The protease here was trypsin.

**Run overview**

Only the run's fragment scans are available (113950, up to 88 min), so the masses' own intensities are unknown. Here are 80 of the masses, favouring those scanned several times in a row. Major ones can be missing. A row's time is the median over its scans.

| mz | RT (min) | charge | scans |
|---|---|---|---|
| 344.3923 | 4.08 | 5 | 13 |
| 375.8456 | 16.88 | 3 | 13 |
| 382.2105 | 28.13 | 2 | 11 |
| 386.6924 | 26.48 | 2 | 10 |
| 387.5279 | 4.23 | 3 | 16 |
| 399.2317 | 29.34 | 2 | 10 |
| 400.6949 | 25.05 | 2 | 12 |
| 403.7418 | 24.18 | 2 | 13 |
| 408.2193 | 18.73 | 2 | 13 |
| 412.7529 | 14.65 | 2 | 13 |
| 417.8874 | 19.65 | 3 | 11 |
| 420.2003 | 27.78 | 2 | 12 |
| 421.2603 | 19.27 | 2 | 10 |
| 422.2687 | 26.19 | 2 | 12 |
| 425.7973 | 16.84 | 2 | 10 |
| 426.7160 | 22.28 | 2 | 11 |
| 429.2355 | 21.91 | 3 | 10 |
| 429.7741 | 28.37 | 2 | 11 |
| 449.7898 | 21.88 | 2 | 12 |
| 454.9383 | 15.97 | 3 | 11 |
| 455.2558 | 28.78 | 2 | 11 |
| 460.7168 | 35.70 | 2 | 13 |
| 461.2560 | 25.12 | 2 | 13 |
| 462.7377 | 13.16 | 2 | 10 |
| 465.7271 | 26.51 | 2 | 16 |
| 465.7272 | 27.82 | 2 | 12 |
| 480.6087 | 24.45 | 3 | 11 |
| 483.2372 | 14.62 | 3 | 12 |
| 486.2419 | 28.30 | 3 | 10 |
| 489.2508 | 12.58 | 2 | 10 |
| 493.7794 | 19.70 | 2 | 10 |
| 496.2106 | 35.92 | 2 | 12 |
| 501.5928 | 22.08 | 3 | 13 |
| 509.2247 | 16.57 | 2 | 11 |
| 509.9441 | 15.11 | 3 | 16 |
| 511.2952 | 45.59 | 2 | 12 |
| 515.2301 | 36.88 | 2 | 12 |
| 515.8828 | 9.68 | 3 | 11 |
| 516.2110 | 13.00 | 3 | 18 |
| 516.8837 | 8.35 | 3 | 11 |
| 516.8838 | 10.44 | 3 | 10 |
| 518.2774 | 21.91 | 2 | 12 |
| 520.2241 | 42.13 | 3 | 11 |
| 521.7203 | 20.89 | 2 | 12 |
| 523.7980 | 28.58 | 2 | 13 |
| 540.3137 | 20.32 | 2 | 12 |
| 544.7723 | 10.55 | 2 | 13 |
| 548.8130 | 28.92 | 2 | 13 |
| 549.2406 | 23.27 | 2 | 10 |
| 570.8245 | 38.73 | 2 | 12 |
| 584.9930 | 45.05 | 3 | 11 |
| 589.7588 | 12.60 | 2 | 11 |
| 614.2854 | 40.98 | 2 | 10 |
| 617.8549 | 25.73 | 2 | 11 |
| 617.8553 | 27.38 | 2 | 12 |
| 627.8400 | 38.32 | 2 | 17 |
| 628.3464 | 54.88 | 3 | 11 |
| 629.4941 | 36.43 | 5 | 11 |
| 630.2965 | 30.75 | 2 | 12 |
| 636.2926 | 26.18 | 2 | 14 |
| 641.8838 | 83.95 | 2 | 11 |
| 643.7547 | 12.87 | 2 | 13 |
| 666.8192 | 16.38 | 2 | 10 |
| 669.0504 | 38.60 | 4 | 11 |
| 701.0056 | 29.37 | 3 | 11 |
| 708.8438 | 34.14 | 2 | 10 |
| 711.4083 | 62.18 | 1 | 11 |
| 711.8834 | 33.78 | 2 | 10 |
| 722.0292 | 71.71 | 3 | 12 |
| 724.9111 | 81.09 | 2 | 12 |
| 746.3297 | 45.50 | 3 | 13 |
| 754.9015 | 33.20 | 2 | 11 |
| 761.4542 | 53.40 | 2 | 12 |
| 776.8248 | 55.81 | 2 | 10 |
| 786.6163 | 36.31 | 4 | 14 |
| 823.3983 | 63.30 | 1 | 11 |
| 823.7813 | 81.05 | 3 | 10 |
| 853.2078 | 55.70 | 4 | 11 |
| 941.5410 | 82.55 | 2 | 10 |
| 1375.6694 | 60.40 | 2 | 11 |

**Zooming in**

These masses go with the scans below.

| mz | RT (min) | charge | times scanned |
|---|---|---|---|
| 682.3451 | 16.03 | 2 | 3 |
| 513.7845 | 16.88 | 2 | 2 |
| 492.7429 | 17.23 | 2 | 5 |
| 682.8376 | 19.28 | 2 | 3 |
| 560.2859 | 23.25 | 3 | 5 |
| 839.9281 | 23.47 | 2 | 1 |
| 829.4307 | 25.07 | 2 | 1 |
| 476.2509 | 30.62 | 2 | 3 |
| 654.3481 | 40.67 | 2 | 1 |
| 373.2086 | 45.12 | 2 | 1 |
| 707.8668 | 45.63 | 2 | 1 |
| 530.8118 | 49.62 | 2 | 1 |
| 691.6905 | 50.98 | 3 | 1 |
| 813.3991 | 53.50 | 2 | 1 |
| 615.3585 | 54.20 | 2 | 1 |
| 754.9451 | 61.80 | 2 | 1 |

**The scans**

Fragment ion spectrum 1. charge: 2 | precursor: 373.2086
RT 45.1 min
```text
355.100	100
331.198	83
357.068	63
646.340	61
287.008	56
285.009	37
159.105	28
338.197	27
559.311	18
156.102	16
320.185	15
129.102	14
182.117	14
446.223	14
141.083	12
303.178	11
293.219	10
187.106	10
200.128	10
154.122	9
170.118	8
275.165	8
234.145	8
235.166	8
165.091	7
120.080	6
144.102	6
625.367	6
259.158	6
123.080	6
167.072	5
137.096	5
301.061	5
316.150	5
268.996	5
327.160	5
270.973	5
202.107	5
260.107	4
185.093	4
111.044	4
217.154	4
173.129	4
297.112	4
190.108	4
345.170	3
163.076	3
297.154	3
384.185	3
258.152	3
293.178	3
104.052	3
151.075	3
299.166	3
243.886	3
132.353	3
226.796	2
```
Fragment matches:
331.198	y3
646.340	y6
559.311	y5
129.102	y1-H2O
446.223	y4
187.106	b2
234.145	y2
316.150	internal SLD
Proposed peptide: VSLDPSK (99%)

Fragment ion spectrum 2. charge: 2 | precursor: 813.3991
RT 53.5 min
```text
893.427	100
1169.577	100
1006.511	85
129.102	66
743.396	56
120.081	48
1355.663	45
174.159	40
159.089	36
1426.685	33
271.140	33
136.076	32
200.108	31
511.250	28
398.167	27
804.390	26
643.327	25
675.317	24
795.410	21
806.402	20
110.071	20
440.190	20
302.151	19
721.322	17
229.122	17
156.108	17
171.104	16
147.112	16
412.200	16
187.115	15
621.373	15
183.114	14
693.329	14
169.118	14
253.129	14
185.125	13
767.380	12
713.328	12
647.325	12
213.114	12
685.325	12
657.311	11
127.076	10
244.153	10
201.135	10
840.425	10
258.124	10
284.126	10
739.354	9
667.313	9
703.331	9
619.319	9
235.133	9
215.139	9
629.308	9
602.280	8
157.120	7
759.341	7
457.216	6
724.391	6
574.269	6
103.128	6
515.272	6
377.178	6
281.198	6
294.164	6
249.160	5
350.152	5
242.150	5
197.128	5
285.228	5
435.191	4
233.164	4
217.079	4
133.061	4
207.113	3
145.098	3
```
Fragment matches:
893.427	y8
1169.577	y10
1006.511	y9
1355.663	y11
159.089	imm W
1426.685	y12
271.140	b3
136.076	imm Y
804.390	precursor-H2O++
643.327	y6
806.402	y7
440.190	b4-NH3
412.200	internal AWGP
253.129	b3-H2O
258.124	internal AW
602.280	b5-H2O
457.216	b4
515.272	y4
350.152	internal WY
Proposed peptide: QAAWYISYGAWGPR (99%)

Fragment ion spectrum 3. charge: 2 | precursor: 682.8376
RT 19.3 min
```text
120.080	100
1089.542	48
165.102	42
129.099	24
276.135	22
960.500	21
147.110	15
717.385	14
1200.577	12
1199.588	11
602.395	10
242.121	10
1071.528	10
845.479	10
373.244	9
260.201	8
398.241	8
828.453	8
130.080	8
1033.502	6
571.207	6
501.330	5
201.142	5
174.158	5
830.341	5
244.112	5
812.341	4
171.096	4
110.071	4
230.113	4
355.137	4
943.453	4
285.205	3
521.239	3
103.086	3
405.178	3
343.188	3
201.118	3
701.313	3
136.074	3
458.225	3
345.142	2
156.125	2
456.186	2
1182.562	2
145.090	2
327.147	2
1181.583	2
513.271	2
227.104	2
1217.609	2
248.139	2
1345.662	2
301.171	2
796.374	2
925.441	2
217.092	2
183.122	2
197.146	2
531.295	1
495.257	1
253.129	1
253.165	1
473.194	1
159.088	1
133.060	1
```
Fragment matches:
120.080	imm F
1089.542	y9
276.135	b2
960.500	y8
147.110	y1
1200.577	b10-H2O
1199.588	y10-H2O
602.395	y5
1071.528	y9-H2O
845.479	y7
260.201	y2
828.453	y7-NH3
501.330	y4
230.113	internal TQ
405.178	b3
458.225	internal N[Deamidated]TQL
345.142	internal QN[Deamidated]T
1217.609	y10
248.139	a2
Proposed peptide: FQEDQN[Deamidated]TQLLK (95%)

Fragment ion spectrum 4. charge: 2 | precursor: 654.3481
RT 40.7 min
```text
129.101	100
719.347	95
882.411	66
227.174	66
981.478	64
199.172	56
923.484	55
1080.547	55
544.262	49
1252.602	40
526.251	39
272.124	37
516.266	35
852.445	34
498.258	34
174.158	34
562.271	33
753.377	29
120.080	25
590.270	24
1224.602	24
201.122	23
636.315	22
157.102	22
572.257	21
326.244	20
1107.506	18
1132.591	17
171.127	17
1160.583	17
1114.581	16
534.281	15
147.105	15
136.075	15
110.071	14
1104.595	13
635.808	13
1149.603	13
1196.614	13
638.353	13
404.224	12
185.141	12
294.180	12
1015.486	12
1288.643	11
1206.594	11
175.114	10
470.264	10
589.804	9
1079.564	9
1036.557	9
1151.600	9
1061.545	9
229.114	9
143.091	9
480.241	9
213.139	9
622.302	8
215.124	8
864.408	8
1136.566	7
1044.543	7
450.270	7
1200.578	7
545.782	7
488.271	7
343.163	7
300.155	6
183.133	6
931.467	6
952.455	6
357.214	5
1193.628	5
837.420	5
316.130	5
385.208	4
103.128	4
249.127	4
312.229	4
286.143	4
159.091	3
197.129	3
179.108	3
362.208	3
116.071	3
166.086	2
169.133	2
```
Fragment matches:
129.101	a2
923.484	y9
272.124	b3
852.445	y8
753.377	y7
120.080	imm F
638.353	y6
294.180	y2
1036.557	y10
1151.600	y11
450.270	y4
300.155	internal DIA
357.214	a4
385.208	b4
Proposed peptide: GVDIAVDSTGVFK (99%)

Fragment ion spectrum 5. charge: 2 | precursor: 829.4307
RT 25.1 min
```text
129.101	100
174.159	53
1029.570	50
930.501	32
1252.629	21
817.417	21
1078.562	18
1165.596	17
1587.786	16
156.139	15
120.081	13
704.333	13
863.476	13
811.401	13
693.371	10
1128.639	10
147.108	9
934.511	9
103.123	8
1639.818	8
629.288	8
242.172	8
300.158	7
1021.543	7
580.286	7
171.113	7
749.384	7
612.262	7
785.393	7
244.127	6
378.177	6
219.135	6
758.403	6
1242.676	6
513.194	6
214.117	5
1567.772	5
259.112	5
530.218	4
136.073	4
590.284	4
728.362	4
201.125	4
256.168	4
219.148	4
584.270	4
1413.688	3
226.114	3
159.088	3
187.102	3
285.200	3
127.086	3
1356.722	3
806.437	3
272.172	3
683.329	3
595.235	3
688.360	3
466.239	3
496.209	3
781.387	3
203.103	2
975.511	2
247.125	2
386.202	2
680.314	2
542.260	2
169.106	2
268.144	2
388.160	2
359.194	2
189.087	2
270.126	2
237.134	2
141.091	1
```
Fragment matches:
1029.570	y10
930.501	y9
817.417	y8
704.333	y7
1128.639	y11
629.288	b6
612.262	b6-NH3
1242.676	y12
513.194	b5-NH3
530.218	b5
590.284	y6
728.362	b7
1356.722	y13
272.172	y2
Proposed peptide: SDVNNVVILNSSGSPR (99%)

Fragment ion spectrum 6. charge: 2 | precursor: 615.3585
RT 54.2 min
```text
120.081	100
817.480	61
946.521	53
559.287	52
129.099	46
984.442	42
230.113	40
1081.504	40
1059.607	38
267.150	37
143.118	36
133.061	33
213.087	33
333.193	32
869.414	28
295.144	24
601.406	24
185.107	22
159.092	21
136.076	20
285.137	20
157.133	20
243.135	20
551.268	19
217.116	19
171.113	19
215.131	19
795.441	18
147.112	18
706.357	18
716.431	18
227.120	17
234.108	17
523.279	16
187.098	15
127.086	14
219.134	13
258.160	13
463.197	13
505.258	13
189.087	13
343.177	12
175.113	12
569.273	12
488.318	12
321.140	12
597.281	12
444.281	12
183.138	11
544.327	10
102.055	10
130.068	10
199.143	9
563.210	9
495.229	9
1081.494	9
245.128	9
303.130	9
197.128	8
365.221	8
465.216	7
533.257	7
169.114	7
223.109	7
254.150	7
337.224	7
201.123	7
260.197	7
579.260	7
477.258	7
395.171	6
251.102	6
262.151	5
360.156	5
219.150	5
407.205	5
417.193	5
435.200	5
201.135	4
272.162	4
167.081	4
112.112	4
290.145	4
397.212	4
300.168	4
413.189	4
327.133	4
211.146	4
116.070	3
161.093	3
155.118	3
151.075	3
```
Fragment matches:
817.480	y7
946.521	y8
1059.607	y9
143.118	a2
601.406	y5
171.113	b2
716.431	y6
488.318	y4
102.055	imm E
245.128	y2-NH3
262.151	y2
Proposed peptide: GILETDLLLSR (99%)

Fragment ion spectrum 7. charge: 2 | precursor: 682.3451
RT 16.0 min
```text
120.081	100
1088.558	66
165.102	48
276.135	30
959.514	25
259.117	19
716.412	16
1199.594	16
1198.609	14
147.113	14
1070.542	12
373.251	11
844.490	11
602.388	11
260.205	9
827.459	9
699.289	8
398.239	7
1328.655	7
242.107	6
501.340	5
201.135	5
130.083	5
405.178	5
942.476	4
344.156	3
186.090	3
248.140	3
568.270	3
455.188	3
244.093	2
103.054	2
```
Against scan 3, this peptide measures about 0.98 Da lighter. Recurring here: that scan's b2, b3, y1, y4 and y5. Moved by the same mass: that scan's y7 to 844.490, y8 to 959.514, y9 to 1088.558.
Fragment matches:
120.081	imm F
1088.558	y9
276.135	b2
959.514	y8
1199.594	y10-NH3
1198.609	y10-H2O
147.113	y1
1070.542	y9-H2O
844.490	y7
602.388	y5
827.459	y7-NH3
501.340	y4
405.178	b3
344.156	internal QNT
248.140	a2
244.093	internal DQ
Proposed peptide: FQEDQNTQLLK (99%)

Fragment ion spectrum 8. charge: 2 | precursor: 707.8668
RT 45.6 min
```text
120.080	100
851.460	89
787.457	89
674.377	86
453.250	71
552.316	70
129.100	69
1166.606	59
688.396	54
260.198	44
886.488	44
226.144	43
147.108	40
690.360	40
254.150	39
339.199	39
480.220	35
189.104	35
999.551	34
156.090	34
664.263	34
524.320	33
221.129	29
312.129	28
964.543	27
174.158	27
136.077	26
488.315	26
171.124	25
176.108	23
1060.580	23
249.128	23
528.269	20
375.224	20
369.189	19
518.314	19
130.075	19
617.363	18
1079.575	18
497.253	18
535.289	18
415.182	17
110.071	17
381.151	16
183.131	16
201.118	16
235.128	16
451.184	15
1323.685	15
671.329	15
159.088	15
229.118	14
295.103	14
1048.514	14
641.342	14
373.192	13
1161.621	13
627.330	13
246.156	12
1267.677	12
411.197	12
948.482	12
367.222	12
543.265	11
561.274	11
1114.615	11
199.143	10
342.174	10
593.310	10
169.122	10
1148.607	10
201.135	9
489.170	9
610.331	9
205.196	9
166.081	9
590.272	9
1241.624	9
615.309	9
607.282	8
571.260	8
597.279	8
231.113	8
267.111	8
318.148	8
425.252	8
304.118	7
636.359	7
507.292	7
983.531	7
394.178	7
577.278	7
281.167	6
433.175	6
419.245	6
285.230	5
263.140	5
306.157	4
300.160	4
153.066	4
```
Fragment matches:
120.080	imm F
851.460	y7
1166.606	y10
688.396	y6
221.129	a2
964.543	y8
136.077	imm Y
488.315	y4
249.128	b2
617.363	y5
1079.575	y9
451.184	b4
1267.677	y11
1148.607	y10-H2O
231.113	b2-H2O
318.148	b3-H2O
433.175	b4-H2O
Proposed peptide: FTSDIYAESILR (99%)

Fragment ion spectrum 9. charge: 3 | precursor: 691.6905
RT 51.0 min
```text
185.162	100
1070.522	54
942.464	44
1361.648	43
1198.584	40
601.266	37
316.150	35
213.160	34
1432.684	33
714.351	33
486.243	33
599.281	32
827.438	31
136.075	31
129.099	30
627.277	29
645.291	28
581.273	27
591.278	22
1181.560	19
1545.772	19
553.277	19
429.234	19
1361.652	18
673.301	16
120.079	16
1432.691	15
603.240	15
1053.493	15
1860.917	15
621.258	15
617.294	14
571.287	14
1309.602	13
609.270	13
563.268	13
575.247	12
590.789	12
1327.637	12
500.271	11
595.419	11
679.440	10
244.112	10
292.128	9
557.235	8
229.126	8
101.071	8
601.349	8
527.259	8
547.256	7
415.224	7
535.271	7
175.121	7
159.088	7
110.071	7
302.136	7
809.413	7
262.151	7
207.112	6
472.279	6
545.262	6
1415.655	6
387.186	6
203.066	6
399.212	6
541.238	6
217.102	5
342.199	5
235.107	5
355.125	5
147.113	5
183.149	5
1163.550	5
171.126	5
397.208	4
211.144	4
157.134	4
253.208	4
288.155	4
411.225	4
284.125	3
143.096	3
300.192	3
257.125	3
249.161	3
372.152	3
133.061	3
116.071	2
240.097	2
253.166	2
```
Fragment matches:
185.162	a2
1070.522	y9
942.464	y8
1361.648	y11
1198.584	y10
601.266	y5
316.150	internal SDL
213.160	b2
1432.684	y12
714.351	y6
486.243	y4
827.438	y7
136.075	imm Y
591.278	y10-NH3++
1181.560	y10-NH3
1545.772	y13
429.234	internal SDLL
1053.493	y9-NH3
1860.917	y16
590.789	y10-H2O++
292.128	y5-H2O++
101.071	imm Q
527.259	y9-NH3++
415.224	b4
175.121	y1
110.071	imm H
302.136	internal VSD
262.151	y2
207.112	internal AY-CO
1415.655	y12-NH3
203.066	internal SD
399.212	y3
235.107	internal AY
397.208	b4-H2O
284.125	internal VSD-H2O
300.192	b3
257.125	internal QQ
372.152	internal QQD
Proposed peptide: LVSDLLAYQQDLIDSHSR (99%)

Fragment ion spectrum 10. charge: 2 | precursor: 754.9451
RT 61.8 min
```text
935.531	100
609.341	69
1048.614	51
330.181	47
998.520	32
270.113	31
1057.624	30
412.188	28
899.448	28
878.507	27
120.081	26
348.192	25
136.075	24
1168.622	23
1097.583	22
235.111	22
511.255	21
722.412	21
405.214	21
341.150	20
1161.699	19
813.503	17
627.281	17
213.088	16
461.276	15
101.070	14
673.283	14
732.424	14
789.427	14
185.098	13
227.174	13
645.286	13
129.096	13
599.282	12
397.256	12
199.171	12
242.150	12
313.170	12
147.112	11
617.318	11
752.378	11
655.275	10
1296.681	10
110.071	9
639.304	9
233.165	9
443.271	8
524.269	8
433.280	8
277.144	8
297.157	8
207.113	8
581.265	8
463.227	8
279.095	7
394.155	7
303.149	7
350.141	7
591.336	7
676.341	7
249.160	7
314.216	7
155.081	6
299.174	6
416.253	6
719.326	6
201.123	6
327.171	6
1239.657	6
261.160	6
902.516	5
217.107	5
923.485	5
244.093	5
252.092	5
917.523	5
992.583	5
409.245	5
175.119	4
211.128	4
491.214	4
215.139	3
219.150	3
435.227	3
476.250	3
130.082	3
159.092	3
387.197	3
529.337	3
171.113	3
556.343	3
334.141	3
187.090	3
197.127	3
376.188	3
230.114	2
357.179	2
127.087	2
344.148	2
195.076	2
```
Fragment matches:
935.531	y9
609.341	y5
1048.614	y10
330.181	b3-H2O
878.507	y8
120.081	imm F
348.192	b3
235.111	b2
1161.699	y11
461.276	b4
397.256	y3
147.112	y1
110.071	imm H
433.280	a4
207.113	a2
463.227	internal IPDH
917.523	y9-H2O
Proposed peptide: FSILLGGVIPDHLK (99%)

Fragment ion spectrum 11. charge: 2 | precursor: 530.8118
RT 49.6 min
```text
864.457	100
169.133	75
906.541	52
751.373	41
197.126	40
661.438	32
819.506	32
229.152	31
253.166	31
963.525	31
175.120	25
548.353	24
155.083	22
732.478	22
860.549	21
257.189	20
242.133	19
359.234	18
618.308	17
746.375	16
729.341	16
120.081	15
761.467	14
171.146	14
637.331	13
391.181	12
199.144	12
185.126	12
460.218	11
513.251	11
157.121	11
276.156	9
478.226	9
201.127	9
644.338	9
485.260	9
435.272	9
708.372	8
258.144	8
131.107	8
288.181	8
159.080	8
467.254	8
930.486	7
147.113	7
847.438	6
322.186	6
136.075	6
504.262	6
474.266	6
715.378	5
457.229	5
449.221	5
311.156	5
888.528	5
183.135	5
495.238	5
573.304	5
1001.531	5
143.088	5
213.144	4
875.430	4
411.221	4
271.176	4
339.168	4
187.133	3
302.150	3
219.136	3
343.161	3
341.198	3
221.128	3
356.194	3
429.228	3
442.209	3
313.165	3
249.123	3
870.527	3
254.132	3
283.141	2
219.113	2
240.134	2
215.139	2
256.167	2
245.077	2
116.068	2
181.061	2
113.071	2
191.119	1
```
Fragment matches:
906.541	y8
661.438	y5
819.506	y7
175.120	y1
548.353	y4
155.083	b2
732.478	y6
120.081	imm F
435.272	y3
888.528	y8-H2O
271.176	y2-NH3
343.161	internal PSSA
Proposed peptide: GPSSALLFLR (99%)

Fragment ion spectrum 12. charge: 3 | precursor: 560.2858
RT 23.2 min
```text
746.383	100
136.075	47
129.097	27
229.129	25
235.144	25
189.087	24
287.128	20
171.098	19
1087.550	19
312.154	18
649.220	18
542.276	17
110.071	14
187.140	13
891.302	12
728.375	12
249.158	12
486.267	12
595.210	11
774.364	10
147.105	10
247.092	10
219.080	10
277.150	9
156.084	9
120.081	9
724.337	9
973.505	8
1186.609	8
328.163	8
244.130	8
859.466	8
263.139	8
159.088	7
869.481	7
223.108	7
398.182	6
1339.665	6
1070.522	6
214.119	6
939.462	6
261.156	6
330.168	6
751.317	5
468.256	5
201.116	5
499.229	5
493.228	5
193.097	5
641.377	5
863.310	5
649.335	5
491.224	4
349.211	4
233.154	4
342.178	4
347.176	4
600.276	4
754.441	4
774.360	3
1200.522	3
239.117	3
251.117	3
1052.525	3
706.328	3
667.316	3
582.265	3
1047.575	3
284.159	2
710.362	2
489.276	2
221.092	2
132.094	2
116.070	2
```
Fragment matches:
746.383	y6
136.075	imm Y
235.144	internal YV-CO
189.087	a2
1087.550	y9
312.154	b3-H2O
110.071	imm H
728.375	y6-H2O
486.267	y4
973.505	y8
1186.609	y10
328.163	internal VNN
859.466	y7
263.139	internal YV
398.182	internal PYH
1070.522	y9-NH3
214.119	internal VN
330.168	b3
468.256	y4-H2O
499.229	internal PYHT
493.228	b4
649.335	y5
491.224	internal YVNN
349.211	y3
342.178	internal NNI
600.276	internal PYHTT
706.328	b6
116.070	y2-NH3++
Proposed peptide: DTLYVNNIPYHTTK (99%)

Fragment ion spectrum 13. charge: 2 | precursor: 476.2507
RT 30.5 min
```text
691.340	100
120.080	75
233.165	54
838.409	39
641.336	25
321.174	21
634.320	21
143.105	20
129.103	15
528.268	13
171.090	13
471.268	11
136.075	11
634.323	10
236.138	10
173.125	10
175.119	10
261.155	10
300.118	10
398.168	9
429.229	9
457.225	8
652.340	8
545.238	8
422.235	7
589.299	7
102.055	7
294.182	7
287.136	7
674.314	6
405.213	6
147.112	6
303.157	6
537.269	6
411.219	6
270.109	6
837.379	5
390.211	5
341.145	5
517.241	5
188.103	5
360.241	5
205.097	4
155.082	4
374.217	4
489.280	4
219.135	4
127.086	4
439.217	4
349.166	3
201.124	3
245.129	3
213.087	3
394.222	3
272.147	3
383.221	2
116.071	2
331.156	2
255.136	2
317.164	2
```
Fragment matches:
691.340	y6
120.080	imm F
233.165	a2
838.409	y7
634.320	y5
129.103	y1-H2O
261.155	b2
398.168	internal GPDQ
422.235	y3
294.182	y2
674.314	y6-NH3
405.213	y3-NH3
147.112	y1
537.269	y4
270.109	internal GPD
341.145	internal PDQ
205.097	internal FG
155.082	internal GP
127.086	internal GP-CO
213.087	internal PD
Proposed peptide: LFGPDQFK (99%)

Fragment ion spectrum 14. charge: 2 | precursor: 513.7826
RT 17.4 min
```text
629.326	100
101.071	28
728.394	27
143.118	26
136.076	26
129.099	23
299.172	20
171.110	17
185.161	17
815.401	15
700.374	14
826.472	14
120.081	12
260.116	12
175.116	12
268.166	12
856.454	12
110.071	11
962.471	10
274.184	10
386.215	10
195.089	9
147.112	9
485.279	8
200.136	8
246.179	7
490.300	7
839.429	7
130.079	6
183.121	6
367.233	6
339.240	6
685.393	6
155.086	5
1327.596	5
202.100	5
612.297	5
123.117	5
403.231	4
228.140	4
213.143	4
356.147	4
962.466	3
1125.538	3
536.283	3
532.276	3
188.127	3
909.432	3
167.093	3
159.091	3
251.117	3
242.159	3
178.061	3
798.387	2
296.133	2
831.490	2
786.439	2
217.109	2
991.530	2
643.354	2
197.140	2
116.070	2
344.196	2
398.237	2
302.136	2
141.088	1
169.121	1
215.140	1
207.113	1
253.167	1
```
Fragment matches:
629.326	y5
101.071	imm Q
728.394	y6
143.118	a2
299.172	b3
171.110	b2
175.116	y1
856.454	y7
274.184	y2
485.279	y8++
839.429	y7-NH3
612.297	y5-NH3
403.231	y3
356.147	internal PEE
532.276	y4
398.237	b4
Proposed peptide: GLQVPEEVR (99%)

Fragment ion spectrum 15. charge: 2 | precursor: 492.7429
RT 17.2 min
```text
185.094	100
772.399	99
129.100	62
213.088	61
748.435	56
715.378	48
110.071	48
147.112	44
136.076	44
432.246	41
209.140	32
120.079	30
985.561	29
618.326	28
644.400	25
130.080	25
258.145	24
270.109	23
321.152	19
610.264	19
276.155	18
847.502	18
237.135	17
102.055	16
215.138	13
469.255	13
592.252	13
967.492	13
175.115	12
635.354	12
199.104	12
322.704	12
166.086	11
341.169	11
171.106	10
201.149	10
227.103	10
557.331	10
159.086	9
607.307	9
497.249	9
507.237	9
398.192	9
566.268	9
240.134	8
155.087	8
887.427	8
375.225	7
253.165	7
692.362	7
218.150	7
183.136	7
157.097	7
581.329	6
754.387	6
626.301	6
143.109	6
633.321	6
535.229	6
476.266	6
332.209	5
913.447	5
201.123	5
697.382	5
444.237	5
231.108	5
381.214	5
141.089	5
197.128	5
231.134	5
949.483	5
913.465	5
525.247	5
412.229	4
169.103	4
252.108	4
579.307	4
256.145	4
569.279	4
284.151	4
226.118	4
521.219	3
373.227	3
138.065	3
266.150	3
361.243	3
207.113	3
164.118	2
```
Fragment matches:
185.094	a2
772.399	y7
213.088	b2
715.378	y6
147.112	y1
432.246	y4
618.326	y5
258.145	y2-H2O
270.109	b3
610.264	b6
276.155	y2
102.055	imm E
592.252	b6-H2O
887.427	y8
375.225	y3
157.097	internal GV
754.387	y7-H2O
535.229	b5-H2O
Proposed peptide: [Delta:H(2)C(2)]-ADGPWGVEK (85%); else something unlisted (15%)

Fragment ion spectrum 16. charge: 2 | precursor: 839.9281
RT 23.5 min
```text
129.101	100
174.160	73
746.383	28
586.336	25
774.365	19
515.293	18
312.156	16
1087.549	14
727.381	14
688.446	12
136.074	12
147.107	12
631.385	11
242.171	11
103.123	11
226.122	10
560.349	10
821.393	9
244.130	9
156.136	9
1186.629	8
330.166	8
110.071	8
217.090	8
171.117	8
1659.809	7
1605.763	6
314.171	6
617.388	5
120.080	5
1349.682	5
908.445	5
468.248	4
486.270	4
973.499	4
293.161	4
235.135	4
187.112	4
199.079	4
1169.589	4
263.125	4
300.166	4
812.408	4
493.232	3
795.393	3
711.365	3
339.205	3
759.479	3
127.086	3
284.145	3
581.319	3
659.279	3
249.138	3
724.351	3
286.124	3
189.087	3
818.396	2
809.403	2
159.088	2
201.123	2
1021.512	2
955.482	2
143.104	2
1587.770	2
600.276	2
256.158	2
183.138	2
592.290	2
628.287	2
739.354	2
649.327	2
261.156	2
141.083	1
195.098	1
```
The same neutral mass as scan 12, at another charge and at about the same time. Shared peaks include that scan's b3, b4, y4, y5, y6, y8, y9 and y10.
Fragment matches:
129.101	y1-H2O
746.383	y6
312.156	b3-H2O
1087.549	y9
136.074	imm Y
1186.629	y10
330.166	b3
110.071	imm H
1349.682	y11
468.248	y4-H2O
486.270	y4
973.499	y8
1169.589	y10-NH3
493.232	b4
189.087	a2
955.482	y8-H2O
600.276	internal PYHTT
592.290	b5
649.327	y5
Proposed peptide: DTLYVNNIPYHTTK (99%)

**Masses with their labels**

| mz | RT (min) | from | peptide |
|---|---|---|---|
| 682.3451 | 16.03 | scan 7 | FQEDQNTQLLK |
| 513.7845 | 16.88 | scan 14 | GLQVPEEVR |
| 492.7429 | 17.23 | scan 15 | [Delta:H(2)C(2)]-ADGPWGVEK |
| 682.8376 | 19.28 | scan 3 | FQEDQN[Deamidated]TQLLK |
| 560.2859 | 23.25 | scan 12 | DTLYVNNIPYHTTK |
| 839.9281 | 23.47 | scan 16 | DTLYVNNIPYHTTK |
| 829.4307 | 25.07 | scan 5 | SDVNNVVILNSSGSPR |
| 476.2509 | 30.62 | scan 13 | LFGPDQFK |
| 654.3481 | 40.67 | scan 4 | GVDIAVDSTGVFK |
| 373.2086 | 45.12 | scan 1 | VSLDPSK |
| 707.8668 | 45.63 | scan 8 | FTSDIYAESILR |
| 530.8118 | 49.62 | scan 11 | GPSSALLFLR |
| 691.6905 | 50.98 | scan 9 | LVSDLLAYQQDLIDSHSR |
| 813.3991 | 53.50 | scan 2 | QAAWYISYGAWGPR |
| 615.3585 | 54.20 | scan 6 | GILETDLLLSR |
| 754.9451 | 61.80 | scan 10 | FSILLGGVIPDHLK |